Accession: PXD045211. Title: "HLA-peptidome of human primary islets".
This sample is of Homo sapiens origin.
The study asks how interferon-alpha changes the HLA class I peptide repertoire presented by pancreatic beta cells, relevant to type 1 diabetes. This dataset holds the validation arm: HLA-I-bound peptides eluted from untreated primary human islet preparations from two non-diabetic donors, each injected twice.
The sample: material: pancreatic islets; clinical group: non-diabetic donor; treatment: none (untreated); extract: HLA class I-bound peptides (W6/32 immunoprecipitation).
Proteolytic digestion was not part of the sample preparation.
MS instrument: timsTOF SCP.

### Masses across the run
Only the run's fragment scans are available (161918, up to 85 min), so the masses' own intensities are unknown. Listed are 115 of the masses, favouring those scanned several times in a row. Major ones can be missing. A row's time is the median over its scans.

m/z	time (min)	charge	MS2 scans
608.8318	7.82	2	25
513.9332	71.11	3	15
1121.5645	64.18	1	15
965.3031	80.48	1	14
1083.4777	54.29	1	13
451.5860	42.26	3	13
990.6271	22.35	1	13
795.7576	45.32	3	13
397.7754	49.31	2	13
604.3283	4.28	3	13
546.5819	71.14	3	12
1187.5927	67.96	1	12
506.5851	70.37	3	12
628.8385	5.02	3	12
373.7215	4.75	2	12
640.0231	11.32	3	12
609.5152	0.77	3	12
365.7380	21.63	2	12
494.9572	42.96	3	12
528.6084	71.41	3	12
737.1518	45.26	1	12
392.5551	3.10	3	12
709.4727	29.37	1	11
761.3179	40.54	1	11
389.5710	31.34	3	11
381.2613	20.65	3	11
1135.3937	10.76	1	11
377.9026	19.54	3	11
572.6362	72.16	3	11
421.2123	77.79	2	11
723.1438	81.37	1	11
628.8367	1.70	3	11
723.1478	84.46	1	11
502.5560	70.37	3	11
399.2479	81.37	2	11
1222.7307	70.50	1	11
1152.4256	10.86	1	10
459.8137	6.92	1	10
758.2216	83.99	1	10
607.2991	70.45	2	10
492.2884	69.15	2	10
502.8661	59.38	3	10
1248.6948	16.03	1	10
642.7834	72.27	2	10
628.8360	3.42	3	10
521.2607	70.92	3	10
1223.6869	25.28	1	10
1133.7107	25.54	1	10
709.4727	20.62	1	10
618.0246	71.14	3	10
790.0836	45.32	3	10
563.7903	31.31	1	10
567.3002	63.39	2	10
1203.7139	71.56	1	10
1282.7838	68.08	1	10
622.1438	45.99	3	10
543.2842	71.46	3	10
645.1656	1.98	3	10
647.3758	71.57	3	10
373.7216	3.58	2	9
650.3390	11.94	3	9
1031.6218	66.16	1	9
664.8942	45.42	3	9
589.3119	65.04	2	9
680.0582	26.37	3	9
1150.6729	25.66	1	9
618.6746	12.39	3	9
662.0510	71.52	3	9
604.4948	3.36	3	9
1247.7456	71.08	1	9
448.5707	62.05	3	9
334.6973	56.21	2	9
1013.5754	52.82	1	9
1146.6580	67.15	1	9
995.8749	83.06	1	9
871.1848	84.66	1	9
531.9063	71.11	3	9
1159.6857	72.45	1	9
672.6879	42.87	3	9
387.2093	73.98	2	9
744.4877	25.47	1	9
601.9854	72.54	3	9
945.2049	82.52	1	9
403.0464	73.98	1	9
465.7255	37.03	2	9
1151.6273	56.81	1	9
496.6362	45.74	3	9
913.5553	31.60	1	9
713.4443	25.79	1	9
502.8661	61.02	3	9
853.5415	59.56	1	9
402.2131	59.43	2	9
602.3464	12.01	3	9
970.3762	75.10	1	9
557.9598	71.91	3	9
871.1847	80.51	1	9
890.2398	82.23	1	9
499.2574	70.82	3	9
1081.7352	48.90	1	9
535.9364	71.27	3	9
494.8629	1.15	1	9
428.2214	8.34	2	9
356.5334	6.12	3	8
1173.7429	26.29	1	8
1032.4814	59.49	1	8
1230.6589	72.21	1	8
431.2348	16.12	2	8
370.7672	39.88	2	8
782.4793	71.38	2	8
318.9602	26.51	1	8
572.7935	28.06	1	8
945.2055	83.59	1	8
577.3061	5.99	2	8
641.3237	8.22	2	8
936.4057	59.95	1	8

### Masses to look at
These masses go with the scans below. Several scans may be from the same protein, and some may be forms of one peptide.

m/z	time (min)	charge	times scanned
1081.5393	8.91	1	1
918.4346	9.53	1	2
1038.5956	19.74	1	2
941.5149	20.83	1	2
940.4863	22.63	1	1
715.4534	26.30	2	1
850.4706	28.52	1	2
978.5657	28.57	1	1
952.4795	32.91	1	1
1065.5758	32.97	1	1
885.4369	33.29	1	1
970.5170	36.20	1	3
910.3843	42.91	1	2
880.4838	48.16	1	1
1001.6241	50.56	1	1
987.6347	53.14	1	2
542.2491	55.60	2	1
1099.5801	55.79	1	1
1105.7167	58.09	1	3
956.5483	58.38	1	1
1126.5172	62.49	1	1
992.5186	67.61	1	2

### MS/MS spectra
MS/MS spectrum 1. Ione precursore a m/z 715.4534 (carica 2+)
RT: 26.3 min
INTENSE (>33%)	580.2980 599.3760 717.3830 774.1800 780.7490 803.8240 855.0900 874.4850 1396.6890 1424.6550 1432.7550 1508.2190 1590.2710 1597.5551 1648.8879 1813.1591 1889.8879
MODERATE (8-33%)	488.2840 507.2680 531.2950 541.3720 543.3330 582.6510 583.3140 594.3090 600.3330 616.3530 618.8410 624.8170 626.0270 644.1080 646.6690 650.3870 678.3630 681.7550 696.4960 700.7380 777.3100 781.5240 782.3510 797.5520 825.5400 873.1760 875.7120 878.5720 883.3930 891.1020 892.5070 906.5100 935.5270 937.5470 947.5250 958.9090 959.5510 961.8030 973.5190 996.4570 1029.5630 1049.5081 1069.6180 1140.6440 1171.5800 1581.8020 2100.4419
Fragment assignments: -
First choice: no confident match

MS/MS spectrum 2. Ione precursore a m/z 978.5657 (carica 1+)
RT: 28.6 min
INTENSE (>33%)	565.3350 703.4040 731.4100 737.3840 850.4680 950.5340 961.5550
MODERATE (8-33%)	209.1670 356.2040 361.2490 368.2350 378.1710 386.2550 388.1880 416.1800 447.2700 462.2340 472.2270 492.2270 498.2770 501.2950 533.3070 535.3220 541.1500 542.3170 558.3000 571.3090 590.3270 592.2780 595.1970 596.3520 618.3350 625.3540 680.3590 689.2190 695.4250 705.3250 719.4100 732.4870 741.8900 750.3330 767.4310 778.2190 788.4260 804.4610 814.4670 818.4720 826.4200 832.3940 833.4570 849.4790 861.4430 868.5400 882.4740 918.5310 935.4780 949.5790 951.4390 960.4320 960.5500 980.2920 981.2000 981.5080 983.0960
Fragment assignments:
* 361.2490 = y3+ +LTK
* 565.3350 = y5+ +FG
* 680.3590 = y6+ +D
* 737.3840 = y7+ +G
* 850.4680 = y8+ +I
* 731.4100 = b7+
* 960.5500 = prec-H2O+
First choice: KIGDFGLTK, probability 99%
From: Tyrosine-protein kinase JAK1 (JAK1, P23458) (or a close relative)

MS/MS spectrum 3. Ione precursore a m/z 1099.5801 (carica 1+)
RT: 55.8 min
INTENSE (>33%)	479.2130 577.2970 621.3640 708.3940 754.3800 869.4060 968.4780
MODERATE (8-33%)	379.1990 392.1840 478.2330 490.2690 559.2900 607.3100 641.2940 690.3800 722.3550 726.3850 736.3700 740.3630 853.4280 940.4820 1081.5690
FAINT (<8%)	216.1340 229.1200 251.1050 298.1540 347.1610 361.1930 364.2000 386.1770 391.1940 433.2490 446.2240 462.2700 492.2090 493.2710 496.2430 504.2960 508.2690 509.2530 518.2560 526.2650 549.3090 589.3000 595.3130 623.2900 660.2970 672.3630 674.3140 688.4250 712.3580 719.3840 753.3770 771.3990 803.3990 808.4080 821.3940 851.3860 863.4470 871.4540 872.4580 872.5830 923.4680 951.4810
Fragment assignments:
* 493.2710 = y4+
* 621.3640 = y5+ +K
* 708.3940 = y6+ +S
* 871.4540 = y7+ +Y
* 229.1200 = b2+ +DI
* 392.1840 = b3+ +Y
* 479.2130 = b4+ +S
* 607.3100 = b5+ +K
* 754.3800 = b6+ +F
* 869.4060 = b7+ +D
* 968.4780 = b8+ +V
* 690.3800 = y6-H2O+
* 589.3000 = b5-H2O+
* 736.3700 = b6-H2O+
* 851.3860 = b7-H2O+
* 726.3850 = a6+
* 940.4820 = a8+
* 1081.5690 = prec-H2O+
* 216.1340 = int(SK)
* 251.1050 = int(YS)
* 361.1930 = int(YSK-H2O)
* 379.1990 = int(YSK)
* 391.1940 = int(KFD)
* 478.2330 = int(SKFD)
* 490.2690 = int(KFDV)
* 526.2650 = int(YSKF)
First choice: DIYSKFDVI, probability 99%
From: 5'-AMP-activated protein kinase subunit gamma-1 (PRKAG1, P54619) (or a close relative)

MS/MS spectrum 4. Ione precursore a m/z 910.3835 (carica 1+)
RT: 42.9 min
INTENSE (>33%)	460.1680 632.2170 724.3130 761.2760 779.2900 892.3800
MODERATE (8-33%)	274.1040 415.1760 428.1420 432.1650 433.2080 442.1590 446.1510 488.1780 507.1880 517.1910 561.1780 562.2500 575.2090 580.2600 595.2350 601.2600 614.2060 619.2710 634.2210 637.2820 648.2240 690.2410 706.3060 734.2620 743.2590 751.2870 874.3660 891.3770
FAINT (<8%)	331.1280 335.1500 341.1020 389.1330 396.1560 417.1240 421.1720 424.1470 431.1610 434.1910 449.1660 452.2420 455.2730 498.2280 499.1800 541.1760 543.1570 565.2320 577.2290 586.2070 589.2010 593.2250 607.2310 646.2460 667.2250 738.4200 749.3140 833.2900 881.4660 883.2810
Fragment assignments:
* 580.2600 = y5+
* 637.2820 = y6+ +G
* 724.3130 = y7+ +S
* 274.1040 = b3+ +ADS
* 331.1280 = b4+ +G
* 460.1680 = b5+ +E
* 517.1910 = b6+ +G
* 632.2170 = b7+ +D
* 779.2900 = b8+ +F
* 433.2080 = y4-H2O+
* 562.2500 = y5-H2O+
* 619.2710 = y6-H2O+
* 706.3060 = y7-H2O+
* 442.1590 = b5-H2O+
* 499.1800 = b6-H2O+
* 614.2060 = b7-H2O+
* 761.2760 = b8-H2O+
* 751.2870 = a8+
* 892.3800 = prec-H2O+
* 389.1330 = int(DSGE)
* 449.1660 = int(EGDF)
First choice: ADSGEGDFL, probability 99%
From: Fibrinogen alpha chain (FGA, P02671)

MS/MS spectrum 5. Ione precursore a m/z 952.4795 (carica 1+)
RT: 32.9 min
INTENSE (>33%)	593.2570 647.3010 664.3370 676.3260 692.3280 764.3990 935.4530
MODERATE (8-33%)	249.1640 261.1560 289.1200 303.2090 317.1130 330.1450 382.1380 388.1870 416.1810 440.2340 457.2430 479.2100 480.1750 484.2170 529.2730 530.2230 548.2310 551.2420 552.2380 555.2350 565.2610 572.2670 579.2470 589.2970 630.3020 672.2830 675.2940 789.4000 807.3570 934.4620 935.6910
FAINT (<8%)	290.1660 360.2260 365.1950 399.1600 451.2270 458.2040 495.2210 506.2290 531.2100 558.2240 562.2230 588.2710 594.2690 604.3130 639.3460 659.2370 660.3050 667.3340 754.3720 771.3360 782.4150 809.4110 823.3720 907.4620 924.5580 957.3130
Fragment assignments:
* 261.1560 = y2+ +NK
* 360.2260 = y3+ +V
* 589.2970 = y5+ +DN
* 676.3260 = y6+ +S
* 789.4000 = y7+ +I
* 479.2100 = b4+
* 593.2570 = b5+ +N
* 692.3280 = b6+ +V
* 457.2430 = y4-NH3+
* 572.2670 = y5-NH3+
* 675.2940 = b6-NH3+
* 249.1640 = a2+
* 565.2610 = a5+
* 664.3370 = a6+
* 934.4620 = prec-H2O+
* 935.4530 = prec-NH3+
* 317.1130 = int(SDN)
* 416.1810 = int(SDNV)
* 594.2690 = b5+ isotope
First choice: YISDNVNK, probability 99%
From: Hypoxia-inducible factor 1-alpha (HIF1A, Q16665)

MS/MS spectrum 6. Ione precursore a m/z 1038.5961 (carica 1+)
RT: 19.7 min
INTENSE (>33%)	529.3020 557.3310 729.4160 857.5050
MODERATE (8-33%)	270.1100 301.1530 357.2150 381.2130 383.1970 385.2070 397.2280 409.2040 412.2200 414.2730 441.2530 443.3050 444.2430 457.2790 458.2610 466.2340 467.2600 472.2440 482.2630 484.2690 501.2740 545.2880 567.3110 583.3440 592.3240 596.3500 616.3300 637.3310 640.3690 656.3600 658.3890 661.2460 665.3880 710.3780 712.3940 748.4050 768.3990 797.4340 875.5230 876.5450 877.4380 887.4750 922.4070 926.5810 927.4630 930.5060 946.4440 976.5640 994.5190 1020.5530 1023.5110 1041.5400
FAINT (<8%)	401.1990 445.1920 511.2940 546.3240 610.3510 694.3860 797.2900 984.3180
Fragment assignments:
* 381.2130 = y3+ +AKY
* 482.2630 = y4+ +T
* 710.3780 = y6+ +DL
* 444.2430 = b4+
* 557.3310 = b5+ +L
* 658.3890 = b6+ +T
* 729.4160 = b7+ +A
* 857.5050 = b8+ +K
* 640.3690 = b6-H2O+
* 712.3940 = b7-NH3+
* 1020.5530 = prec-H2O+
* 357.2150 = int(KDL)
* 401.1990 = int(DLTA)
* 414.2730 = int(LTAK)
* 458.2610 = int(KDLT)
First choice: TVKDLTAKY, probability 99%
From: Cystic fibrosis transmembrane conductance regulator (CFTR, P13569)

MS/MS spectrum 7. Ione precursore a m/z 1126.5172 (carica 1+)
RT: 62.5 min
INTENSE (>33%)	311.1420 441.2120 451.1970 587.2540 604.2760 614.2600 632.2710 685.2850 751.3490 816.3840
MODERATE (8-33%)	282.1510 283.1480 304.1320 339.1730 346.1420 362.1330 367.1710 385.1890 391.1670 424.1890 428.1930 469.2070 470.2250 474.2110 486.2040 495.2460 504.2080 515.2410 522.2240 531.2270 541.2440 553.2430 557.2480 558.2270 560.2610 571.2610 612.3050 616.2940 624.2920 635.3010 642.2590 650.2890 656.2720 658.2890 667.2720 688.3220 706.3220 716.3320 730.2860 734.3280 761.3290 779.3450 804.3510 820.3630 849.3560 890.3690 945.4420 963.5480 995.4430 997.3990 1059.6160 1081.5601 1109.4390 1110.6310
Fragment assignments:
* 495.2460 = y4+
* 816.3840 = y7+ +YGT
* 311.1420 = b2+ +YF
* 474.2110 = b3+ +Y
* 531.2270 = b4+ +G
* 632.2710 = b5+ +T
* 779.3450 = b6+ +F
* 995.4430 = b8+ +SE
* 635.3010 = y6-H2O+
* 945.4420 = y8-H2O+
* 614.2600 = b5-H2O+
* 761.3290 = b6-H2O+
* 283.1480 = a2+
* 604.2760 = a5+
* 751.3490 = a6+
* 469.2070 = int(FYGT)
First choice: YFYGTFSEL, probability 99%
From: Cystic fibrosis transmembrane conductance regulator (CFTR, P13569)

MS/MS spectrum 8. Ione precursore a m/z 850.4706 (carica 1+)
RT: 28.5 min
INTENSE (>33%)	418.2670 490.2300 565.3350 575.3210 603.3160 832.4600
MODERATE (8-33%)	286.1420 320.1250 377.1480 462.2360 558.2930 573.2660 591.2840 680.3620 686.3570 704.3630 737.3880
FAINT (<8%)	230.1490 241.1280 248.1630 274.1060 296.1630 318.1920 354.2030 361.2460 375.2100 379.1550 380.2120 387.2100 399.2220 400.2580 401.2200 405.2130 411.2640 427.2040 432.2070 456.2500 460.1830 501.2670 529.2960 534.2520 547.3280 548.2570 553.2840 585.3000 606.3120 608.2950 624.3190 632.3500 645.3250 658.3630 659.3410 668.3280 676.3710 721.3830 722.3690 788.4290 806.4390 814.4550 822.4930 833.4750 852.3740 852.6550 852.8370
Compared with scan 2, the neutral mass is about 128.10 Da lighter. Recurring here: that scan's y3+, y5+, y6+ and y7+. Shifted by that mass: that scan's b7+ to 603.3160 (b6+ here).
Fragment assignments:
* 248.1630 = y2+ +TK
* 361.2460 = y3+ +L
* 418.2670 = y4+ +G
* 565.3350 = y5+ +F
* 680.3620 = y6+ +D
* 737.3880 = y7+ +G
* 286.1420 = b3+ +IGD
* 490.2300 = b5+ +FG
* 603.3160 = b6+ +L
* 704.3630 = b7+ +T
* 230.1490 = y2-H2O+
* 400.2580 = y4-H2O+
* 547.3280 = y5-H2O+
* 585.3000 = b6-H2O+
* 686.3570 = b7-H2O+
* 462.2360 = a5+
* 575.3210 = a6+
* 676.3710 = a7+
* 832.4600 = prec-H2O+
* 320.1250 = int(GDF)
* 377.1480 = int(GDFG)
* 833.4750 = prec-H2O+ isotope
First choice: IGDFGLTK, probability 99%
From: Tyrosine-protein kinase JAK1 (JAK1, P23458) (or a close relative)

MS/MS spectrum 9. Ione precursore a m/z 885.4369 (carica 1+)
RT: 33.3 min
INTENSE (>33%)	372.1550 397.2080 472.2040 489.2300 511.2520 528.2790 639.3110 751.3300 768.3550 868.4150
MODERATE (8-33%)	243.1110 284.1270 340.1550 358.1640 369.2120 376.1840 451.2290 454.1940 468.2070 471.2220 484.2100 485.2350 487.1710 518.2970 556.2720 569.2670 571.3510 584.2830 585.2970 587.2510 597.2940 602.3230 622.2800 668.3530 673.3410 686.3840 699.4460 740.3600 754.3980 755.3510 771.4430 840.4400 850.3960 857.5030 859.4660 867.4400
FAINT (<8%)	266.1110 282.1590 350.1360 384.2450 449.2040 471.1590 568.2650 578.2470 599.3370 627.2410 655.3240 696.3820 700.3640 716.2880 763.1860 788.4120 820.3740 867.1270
Fragment assignments:
* 489.2300 = y4+
* 602.3230 = y5+ +L
* 284.1270 = b3+ +DPA
* 397.2080 = b4+ +L
* 511.2520 = b5+ +N
* 639.3110 = b6+ +Q
* 768.3550 = b7+ +E
* 471.2220 = y4-H2O+
* 472.2040 = y4-NH3+
* 585.2970 = y5-NH3+
* 622.2800 = b6-NH3+
* 751.3300 = b7-NH3+
* 369.2120 = a4+
* 740.3600 = a7+
* 868.4150 = prec-NH3+
* 243.1110 = int(NQ)
* 372.1550 = int(NQE)
* 485.2350 = int(LNQE)
First choice: DPALNQEV, probability 99%
From: Hypoxia-inducible factor 1-alpha (HIF1A, Q16665)

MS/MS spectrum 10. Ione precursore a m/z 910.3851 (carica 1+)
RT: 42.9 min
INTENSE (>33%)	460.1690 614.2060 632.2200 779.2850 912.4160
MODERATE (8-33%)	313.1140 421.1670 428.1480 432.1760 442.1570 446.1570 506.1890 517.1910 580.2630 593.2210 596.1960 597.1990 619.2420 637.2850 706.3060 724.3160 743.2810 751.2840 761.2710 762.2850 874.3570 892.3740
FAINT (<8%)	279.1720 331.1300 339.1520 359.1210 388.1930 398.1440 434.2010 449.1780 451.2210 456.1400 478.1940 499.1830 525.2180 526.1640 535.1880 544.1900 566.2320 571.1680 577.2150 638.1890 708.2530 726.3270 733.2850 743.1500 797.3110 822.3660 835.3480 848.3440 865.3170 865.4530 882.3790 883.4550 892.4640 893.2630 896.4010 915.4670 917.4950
Same precursor as scan 4 and at about the same time. The peaks in common include that scan's b4+, b5+, b6+, b7+, b8+, y5+, y6+ and y7+.
Fragment assignments:
* 279.1720 = y2+ +FL
* 451.2210 = y4+ +GD
* 580.2630 = y5+ +E
* 637.2850 = y6+ +G
* 724.3160 = y7+ +S
* 331.1300 = b4+
* 460.1690 = b5+ +E
* 517.1910 = b6+ +G
* 632.2200 = b7+ +D
* 779.2850 = b8+ +F
* 706.3060 = y7-H2O+
* 313.1140 = b4-H2O+
* 442.1570 = b5-H2O+
* 499.1830 = b6-H2O+
* 614.2060 = b7-H2O+
* 761.2710 = b8-H2O+
* 432.1760 = a5+
* 751.2840 = a8+
* 892.3740 = prec-H2O+
* 359.1210 = int(GEGD)
* 762.2850 = b8-H2O+ isotope
First choice: ADSGEGDFL, probability 99%
From: Fibrinogen alpha chain (FGA, P02671)

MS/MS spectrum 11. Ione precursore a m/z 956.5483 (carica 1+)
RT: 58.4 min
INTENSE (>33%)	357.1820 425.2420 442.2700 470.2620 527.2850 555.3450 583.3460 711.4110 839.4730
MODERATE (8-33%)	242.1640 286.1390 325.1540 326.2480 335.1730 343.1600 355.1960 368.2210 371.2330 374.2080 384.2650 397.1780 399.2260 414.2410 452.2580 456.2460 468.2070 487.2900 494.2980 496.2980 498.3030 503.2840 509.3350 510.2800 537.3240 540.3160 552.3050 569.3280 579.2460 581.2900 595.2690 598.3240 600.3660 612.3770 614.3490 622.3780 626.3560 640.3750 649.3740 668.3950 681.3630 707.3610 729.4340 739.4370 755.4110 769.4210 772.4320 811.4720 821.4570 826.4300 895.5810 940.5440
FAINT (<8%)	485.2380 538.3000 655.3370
Fragment assignments:
* 374.2080 = y4+
* 487.2900 = y5+ +L
* 600.3660 = y6+ +L
* 286.1390 = b3+ +AVD
* 357.1820 = b4+ +A
* 470.2620 = b5+ +L
* 583.3460 = b6+ +L
* 711.4110 = b7+ +Q
* 839.4730 = b9+ +GA
* 769.4210 = y8-NH3+
* 452.2580 = b5-H2O+
* 821.4570 = b9-H2O+
* 442.2700 = a5+
* 555.3450 = a6+
* 811.4720 = a9+
* 399.2260 = int(VDAL)
First choice: AVDALLQGAV, probability 45%; or ALDGLLQQV, probability 25%; or LAGDLLQVQ, probability 10%; or IGDAILQIN, probability 5%
The fragments do not clearly separate these candidates.

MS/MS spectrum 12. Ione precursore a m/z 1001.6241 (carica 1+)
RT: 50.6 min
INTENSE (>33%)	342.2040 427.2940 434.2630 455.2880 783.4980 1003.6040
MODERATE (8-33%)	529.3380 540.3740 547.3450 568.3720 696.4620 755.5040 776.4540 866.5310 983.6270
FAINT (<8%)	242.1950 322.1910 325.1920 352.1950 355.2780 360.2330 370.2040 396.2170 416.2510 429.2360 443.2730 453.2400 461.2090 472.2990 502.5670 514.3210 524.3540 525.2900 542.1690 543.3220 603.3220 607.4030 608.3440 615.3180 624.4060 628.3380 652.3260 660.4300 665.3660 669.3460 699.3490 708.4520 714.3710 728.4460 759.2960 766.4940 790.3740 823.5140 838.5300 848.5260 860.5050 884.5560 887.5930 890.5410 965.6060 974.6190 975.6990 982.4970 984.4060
Fragment assignments:
* 434.2630 = y4+
* 547.3450 = y5+ +I
* 660.4300 = y6+ +I
* 342.2040 = b3+ +LLD
* 455.2880 = b4+ +I
* 568.3720 = b5+ +I
* 696.4620 = b6+ +K
* 783.4980 = b7+ +S
* 884.5560 = b8+ +T
* 416.2510 = y4-H2O+
* 529.3380 = y5-H2O+
* 866.5310 = b8-H2O+
* 427.2940 = a4+
* 540.3740 = a5+
* 755.5040 = a7+
* 983.6270 = prec-H2O+
First choice: LLDIIKSTV, probability 99%
From: Polyphosphoinositide phosphatase (FIG4, Q92562)

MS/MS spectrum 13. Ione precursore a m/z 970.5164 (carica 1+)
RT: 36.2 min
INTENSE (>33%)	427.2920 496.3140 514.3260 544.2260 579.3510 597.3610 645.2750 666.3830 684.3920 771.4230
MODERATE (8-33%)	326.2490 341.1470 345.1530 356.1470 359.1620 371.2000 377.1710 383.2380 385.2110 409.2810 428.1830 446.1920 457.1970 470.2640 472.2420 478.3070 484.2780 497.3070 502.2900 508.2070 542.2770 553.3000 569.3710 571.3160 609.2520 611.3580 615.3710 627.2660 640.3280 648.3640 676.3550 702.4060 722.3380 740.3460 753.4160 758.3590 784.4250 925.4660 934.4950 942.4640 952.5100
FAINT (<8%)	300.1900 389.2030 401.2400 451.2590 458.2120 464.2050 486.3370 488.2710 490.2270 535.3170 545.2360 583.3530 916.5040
Fragment assignments:
* 356.1470 = y3+ +SSY
* 457.1970 = y4+ +T
* 544.2260 = y5+ +S
* 645.2750 = y6+ +T
* 758.3590 = y7+ +I
* 326.2490 = b3+ +VII
* 427.2920 = b4+ +T
* 514.3260 = b5+ +S
* 615.3710 = b6+ +T
* 702.4060 = b7+ +S
* 627.2660 = y6-H2O+
* 740.3460 = y7-H2O+
* 409.2810 = b4-H2O+
* 496.3140 = b5-H2O+
* 597.3610 = b6-H2O+
* 684.3920 = b7-H2O+
* 771.4230 = b8-H2O+
* 486.3370 = a5+
* 952.5100 = prec-H2O+
* 377.1710 = int(TSTS)
* 545.2360 = y5+ isotope
First choice: VIITSTSSY, probability 99%
From: Cystic fibrosis transmembrane conductance regulator (CFTR, P13569)

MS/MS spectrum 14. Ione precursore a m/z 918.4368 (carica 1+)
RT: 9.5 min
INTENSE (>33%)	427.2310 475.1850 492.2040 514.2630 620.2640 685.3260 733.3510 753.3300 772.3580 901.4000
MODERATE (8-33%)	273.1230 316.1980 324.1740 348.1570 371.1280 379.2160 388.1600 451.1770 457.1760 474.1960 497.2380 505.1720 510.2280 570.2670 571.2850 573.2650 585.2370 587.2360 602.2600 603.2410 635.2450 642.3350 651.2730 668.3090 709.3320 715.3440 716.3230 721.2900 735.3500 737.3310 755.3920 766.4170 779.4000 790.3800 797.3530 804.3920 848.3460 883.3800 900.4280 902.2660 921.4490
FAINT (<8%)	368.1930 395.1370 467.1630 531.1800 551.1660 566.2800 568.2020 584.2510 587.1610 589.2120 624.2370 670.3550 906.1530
Fragment assignments:
* 348.1570 = y3+ +NSQ
* 492.2040 = y5+ +SG
* 620.2640 = y6+ +Q
* 733.3510 = y7+ +L
* 804.3920 = y8+ +A
* 427.2310 = b4+
* 514.2630 = b5+ +S
* 571.2850 = b6+ +G
* 685.3260 = b7+ +N
* 772.3580 = b8+ +S
* 474.1960 = y5-H2O+
* 475.1850 = y5-NH3+
* 602.2600 = y6-H2O+
* 603.2410 = y6-NH3+
* 715.3440 = y7-H2O+
* 716.3230 = y7-NH3+
* 497.2380 = b5-NH3+
* 668.3090 = b7-NH3+
* 900.4280 = prec-H2O+
* 901.4000 = prec-NH3+
* 273.1230 = int(QSG)
First choice: NALQSGNSQ, probability 99%
From: Immunoglobulin kappa constant (IGKC, P01834) (or a close relative)

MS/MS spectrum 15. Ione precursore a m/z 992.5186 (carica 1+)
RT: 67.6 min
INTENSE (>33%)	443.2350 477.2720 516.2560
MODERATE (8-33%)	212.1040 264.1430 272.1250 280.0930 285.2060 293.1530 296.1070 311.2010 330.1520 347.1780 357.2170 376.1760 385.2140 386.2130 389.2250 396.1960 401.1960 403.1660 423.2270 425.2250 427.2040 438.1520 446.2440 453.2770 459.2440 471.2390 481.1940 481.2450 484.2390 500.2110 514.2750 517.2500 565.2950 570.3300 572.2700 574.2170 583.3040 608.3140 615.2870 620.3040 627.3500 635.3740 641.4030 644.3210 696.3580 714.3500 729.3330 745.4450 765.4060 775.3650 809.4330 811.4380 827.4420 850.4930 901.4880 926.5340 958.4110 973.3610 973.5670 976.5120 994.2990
Fragment assignments:
* 477.2720 = y4+
* 608.3140 = y5+ +M
* 272.1250 = b3+ +AEA
* 385.2140 = b4+ +I
* 516.2560 = b5+ +M
* 714.3500 = b7+ +PT
* 827.4420 = b8+ +I
* 809.4330 = b8-H2O+
* 357.2170 = a4+
* 330.1520 = int(MPT)
* 443.2350 = int(IMPT)
First choice: AEAIMPTIF, probability 99%
From: CLIP-associating protein 1 (CLASP1, Q7Z460)

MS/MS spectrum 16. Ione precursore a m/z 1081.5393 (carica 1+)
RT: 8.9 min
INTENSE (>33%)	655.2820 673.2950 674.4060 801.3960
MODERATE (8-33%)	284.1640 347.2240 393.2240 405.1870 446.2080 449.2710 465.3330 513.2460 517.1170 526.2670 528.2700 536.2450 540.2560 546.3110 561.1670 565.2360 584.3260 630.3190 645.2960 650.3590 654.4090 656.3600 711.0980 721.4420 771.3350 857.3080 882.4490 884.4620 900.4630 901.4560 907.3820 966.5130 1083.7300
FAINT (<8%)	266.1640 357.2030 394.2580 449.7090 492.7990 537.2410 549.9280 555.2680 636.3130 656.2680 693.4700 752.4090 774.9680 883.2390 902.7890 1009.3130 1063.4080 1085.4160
Fragment assignments:
* 546.3110 = y4+
* 674.4060 = y5+ +K
* 966.5130 = y7+ +YE
* 536.2450 = b4+
* 673.2950 = b5+ +H
* 801.3960 = b6+ +K
* 900.4630 = b7+ +V
* 655.2820 = b5-H2O+
* 656.2680 = b5-NH3+
* 882.4490 = b7-H2O+
* 645.2960 = a5+
* 266.1640 = int(KH)
* 394.2580 = int(KHK)
* 537.2410 = b4+ isotope
First choice: DYEKHKVY, probability 95%
From: Immunoglobulin kappa constant (IGKC, P01834) (or a close relative)

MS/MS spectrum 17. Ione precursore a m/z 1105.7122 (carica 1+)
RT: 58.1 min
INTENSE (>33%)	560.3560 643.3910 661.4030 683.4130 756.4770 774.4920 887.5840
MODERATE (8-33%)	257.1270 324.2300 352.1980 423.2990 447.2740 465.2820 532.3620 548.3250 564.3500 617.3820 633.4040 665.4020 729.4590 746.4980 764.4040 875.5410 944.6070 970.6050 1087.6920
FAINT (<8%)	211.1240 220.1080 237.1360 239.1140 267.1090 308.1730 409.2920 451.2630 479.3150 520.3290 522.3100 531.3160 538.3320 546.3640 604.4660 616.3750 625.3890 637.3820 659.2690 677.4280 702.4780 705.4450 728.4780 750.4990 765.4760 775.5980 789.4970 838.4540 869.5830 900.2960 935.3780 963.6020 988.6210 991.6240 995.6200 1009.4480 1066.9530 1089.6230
Fragment assignments:
* 546.3640 = y5+
* 683.4130 = y6+ +H
* 324.2300 = b3+ +LPL
* 423.2990 = b4+ +V
* 560.3560 = b5+ +H
* 661.4030 = b6+ +T
* 774.4920 = b7+ +L
* 887.5840 = b8+ +I
* 988.6210 = b9+ +T
* 665.4020 = y6-H2O+
* 643.3910 = b6-H2O+
* 756.4770 = b7-H2O+
* 869.5830 = b8-H2O+
* 970.6050 = b9-H2O+
* 532.3620 = a5+
* 633.4040 = a6+
* 746.4980 = a7+
* 1087.6920 = prec-H2O+
* 211.1240 = int(HT-CO)
* 237.1360 = int(VH)
* 239.1140 = int(HT)
* 352.1980 = int(HTL)
* 447.2740 = int(PLVH)
* 451.2630 = int(LVHT)
* 465.2820 = int(HTLI)
* 548.3250 = int(PLVHT)
First choice: LPLVHTLITV, probability 99%
From: Cystic fibrosis transmembrane conductance regulator (CFTR, P13569)

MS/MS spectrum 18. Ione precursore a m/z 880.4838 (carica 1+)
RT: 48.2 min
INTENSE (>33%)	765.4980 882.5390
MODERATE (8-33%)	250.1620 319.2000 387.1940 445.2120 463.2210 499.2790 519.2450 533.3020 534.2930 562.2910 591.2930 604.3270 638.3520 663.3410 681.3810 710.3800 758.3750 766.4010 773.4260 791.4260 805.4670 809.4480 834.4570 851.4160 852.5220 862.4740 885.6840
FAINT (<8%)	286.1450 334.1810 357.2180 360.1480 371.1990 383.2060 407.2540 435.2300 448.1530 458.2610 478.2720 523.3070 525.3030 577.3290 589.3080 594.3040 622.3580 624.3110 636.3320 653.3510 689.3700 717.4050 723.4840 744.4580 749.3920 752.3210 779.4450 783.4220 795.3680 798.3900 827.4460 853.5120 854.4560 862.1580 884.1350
Fragment assignments:
* 319.2000 = y3+ +TKA
* 604.3270 = y6+ +GEV
* 717.4050 = y7+ +L
* 334.1810 = b3+ +YLG
* 463.2210 = b4+ +E
* 562.2910 = b5+ +V
* 663.3410 = b6+ +T
* 791.4260 = b7+ +K
* 445.2120 = b4-H2O+
* 773.4260 = b7-H2O+
* 435.2300 = a4+
* 534.2930 = a5+
* 862.4740 = prec-H2O+
* 286.1450 = int(GEV)
* 387.1940 = int(GEVT)
* 458.2610 = int(EVTK)
First choice: YLGEVTKA, probability 99%
From: Cystic fibrosis transmembrane conductance regulator (CFTR, P13569)

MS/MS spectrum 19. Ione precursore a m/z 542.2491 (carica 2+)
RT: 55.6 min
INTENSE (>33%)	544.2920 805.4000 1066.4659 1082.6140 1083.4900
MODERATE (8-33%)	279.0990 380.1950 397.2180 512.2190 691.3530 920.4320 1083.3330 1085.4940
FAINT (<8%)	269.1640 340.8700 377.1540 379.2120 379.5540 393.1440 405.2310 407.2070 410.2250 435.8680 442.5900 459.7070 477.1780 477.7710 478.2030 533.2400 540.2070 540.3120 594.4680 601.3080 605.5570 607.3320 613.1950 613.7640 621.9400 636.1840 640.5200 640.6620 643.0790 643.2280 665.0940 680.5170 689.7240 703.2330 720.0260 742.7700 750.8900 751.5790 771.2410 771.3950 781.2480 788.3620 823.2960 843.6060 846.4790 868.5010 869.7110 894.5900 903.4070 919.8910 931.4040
Fragment assignments:
* 269.1640 = y2+ +HL
* 397.2180 = y3+ +Q
* 544.2920 = y4+ +F
* 691.3530 = y5+ +F
* 805.4000 = y6+ +N
* 920.4320 = y7+ +D
* 279.0990 = b2+ +YD
* 393.1440 = b3+ +N
* 540.2070 = b4+ +F
* 379.2120 = y3-H2O+
* 380.1950 = y3-NH3+
* 788.3620 = y6-NH3+
* 903.4070 = y7-NH3+
* 512.2190 = a4+
* 533.2400 = prec-H2O++
* 1083.4900 = prec+
* 377.1540 = int(DNF)
First choice: YDNFFQHL, probability 99%
From: CLIP-associating protein 1 (CLASP1, Q7Z460)

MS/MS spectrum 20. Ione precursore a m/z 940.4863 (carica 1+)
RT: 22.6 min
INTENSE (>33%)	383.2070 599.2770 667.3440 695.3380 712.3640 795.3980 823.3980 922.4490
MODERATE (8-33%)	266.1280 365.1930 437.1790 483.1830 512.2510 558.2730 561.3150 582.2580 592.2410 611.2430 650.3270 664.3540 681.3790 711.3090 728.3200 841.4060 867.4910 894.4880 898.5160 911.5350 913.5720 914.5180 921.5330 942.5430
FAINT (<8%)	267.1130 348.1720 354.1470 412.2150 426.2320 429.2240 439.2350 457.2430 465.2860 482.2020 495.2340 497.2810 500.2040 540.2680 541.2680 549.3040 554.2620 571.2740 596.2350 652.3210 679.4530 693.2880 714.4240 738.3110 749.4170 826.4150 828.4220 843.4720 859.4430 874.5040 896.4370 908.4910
Fragment assignments:
* 383.2070 = y3+ +HQV
* 512.2510 = y4+ +E
* 599.2770 = y5+ +S
* 728.3200 = y6+ +E
* 429.2240 = b4+
* 558.2730 = b5+ +E
* 695.3380 = b6+ +H
* 823.3980 = b7+ +Q
* 365.1930 = y3-H2O+
* 495.2340 = y4-NH3+
* 582.2580 = y5-NH3+
* 711.3090 = y6-NH3+
* 540.2680 = b5-H2O+
* 667.3440 = a6+
* 795.3980 = a7+
* 922.4490 = prec-H2O+
* 266.1280 = int(HQ)
* 267.1130 = int(EH)
* 354.1470 = int(SEH)
* 482.2020 = int(SEHQ)
* 483.1830 = int(ESEH)
First choice: LVESEHQV, probability 99%
From: Tyrosine-protein kinase JAK1 (JAK1, P23458)

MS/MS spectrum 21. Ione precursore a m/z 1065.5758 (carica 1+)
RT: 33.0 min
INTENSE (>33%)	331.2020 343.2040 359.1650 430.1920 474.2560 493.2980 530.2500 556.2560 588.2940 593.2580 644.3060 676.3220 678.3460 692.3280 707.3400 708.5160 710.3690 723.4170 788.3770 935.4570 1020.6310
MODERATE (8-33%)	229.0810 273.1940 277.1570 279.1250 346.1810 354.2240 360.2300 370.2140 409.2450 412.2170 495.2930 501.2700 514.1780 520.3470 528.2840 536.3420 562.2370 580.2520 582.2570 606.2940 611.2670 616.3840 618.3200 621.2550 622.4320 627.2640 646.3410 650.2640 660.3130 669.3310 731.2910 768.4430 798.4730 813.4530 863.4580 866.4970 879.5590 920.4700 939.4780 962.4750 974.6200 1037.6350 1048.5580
Fragment assignments:
* 360.2300 = y3+ +VNK
* 474.2560 = y4+ +N
* 676.3220 = y6+ +SD
* 277.1570 = b2+ +IY
* 935.4570 = y8-NH3+
* 788.3770 = b7-NH3+
* 1048.5580 = prec-NH3+
First choice: IYISDNVNK, probability 90%
From: Hypoxia-inducible factor 1-alpha (HIF1A, Q16665)

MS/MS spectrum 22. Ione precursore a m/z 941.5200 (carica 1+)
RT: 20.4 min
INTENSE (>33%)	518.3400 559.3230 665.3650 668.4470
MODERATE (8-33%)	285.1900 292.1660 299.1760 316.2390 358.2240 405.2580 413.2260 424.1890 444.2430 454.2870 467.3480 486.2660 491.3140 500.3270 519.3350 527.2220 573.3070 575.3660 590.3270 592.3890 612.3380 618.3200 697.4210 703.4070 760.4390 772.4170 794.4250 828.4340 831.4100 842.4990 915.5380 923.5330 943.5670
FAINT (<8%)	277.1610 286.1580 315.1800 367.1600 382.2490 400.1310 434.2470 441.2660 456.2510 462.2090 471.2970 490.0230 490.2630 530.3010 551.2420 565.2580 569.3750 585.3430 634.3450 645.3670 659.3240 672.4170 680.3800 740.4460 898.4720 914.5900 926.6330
Fragment assignments:
* 367.1600 = y3+ +QGY
* 424.1890 = y4+ +G
* 665.3650 = y6+ +KI
* 828.4340 = y7+ +Y
* 277.1610 = b2+ +IY
* 405.2580 = b3+ +K
* 518.3400 = b4+ +I
* 575.3660 = b5+ +G
* 703.4070 = b6+ +Q
* 760.4390 = b7+ +G
* 500.3270 = b4-H2O+
* 923.5330 = prec-H2O+
* 299.1760 = int(IGQ)
* 519.3350 = b4+ isotope
First choice: IYKIGQGY, probability 99%
From: Large ribosomal subunit protein uL3 (RPL3, P39023)

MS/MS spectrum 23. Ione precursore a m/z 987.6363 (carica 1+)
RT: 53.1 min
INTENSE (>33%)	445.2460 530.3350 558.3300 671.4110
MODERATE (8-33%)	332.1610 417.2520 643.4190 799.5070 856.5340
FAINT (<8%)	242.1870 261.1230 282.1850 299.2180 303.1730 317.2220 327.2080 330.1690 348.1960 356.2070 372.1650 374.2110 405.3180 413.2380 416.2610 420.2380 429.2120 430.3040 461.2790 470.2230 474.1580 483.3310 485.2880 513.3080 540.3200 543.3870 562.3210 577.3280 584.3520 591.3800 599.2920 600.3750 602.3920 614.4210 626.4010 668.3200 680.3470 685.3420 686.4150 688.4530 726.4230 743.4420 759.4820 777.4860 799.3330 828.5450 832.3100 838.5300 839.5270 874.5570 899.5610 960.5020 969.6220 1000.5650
Fragment assignments:
* 317.2220 = y3+ +KGI
* 430.3040 = y4+ +I
* 543.3870 = y5+ +L
* 614.4210 = y6+ +A
* 777.4860 = y7+ +Y
* 874.5570 = y8+ +P
* 374.2110 = b3+ +LPY
* 445.2460 = b4+ +A
* 558.3300 = b5+ +L
* 671.4110 = b6+ +I
* 799.5070 = b7+ +K
* 856.5340 = b8+ +G
* 540.3200 = b5-H2O+
* 838.5300 = b8-H2O+
* 417.2520 = a4+
* 530.3350 = a5+
* 643.4190 = a6+
* 828.5450 = a8+
* 969.6220 = prec-H2O+
* 242.1870 = int(IK)
* 261.1230 = int(PY)
* 332.1610 = int(PYA)
* 348.1960 = int(YAL)
* 461.2790 = int(YALI)
First choice: LPYALIKGI, probability 99%
From: Cystic fibrosis transmembrane conductance regulator (CFTR, P13569)

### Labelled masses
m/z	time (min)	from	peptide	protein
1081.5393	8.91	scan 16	DYEKHKVY	IGKC (or a close relative)
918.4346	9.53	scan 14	NALQSGNSQ	IGKC (or a close relative)
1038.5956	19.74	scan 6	TVKDLTAKY	CFTR
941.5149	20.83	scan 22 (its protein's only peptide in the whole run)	IYKIGQGY	RPL3 (rests on one peptide)
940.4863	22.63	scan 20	LVESEHQV	JAK1
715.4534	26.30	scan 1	unassigned	-
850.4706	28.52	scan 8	IGDFGLTK	JAK1 (or a close relative)
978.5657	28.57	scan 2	KIGDFGLTK	JAK1 (or a close relative)
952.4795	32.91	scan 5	YISDNVNK	HIF1A
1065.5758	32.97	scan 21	IYISDNVNK	HIF1A
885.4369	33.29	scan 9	DPALNQEV	HIF1A
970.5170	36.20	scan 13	VIITSTSSY	CFTR
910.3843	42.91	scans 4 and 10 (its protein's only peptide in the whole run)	ADSGEGDFL	FGA (rests on one peptide)
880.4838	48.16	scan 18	YLGEVTKA	CFTR
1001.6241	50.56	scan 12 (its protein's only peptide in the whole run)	LLDIIKSTV	FIG4 (rests on one peptide)
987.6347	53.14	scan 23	LPYALIKGI	CFTR
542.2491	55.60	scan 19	YDNFFQHL	CLASP1
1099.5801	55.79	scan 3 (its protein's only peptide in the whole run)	DIYSKFDVI	PRKAG1 (or a close relative) (rests on one peptide)
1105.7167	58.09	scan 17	LPLVHTLITV	CFTR
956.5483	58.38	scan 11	AVDALLQGAV (only a guess)	-
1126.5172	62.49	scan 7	YFYGTFSEL	CFTR
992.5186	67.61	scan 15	AEAIMPTIF	CLASP1

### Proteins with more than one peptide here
- Scans 2, 8 and 20: 3 peptides of Tyrosine-protein kinase JAK1 (JAK1, P23458). These scans cover residues 1010-1026 of its 1154 residues. 2 of the peptides could also come from a close relative.
- Scans 5, 9 and 21: 3 peptides of Hypoxia-inducible factor 1-alpha (HIF1A, Q16665). These scans cover residues 110-118 and 467-474 of its 826 residues.
- Scans 6, 7, 13, 17, 18 and 23: 6 peptides of Cystic fibrosis transmembrane conductance regulator (CFTR, P13569). These scans cover residues 89-96, 323-331, 625-633, 905-913, 935-944 and 1211-1219 of its 1480 residues.
- Scans 14 and 16: 2 peptides of Immunoglobulin kappa constant (IGKC, P01834). These scans cover residues 45-53 and 78-85 of its 107 residues. Each could also come from a close relative.
- Scans 15 and 19: 2 peptides of CLIP-associating protein 1 (CLASP1, Q7Z460). These scans cover residues 359-366 and 407-415 of its 1538 residues.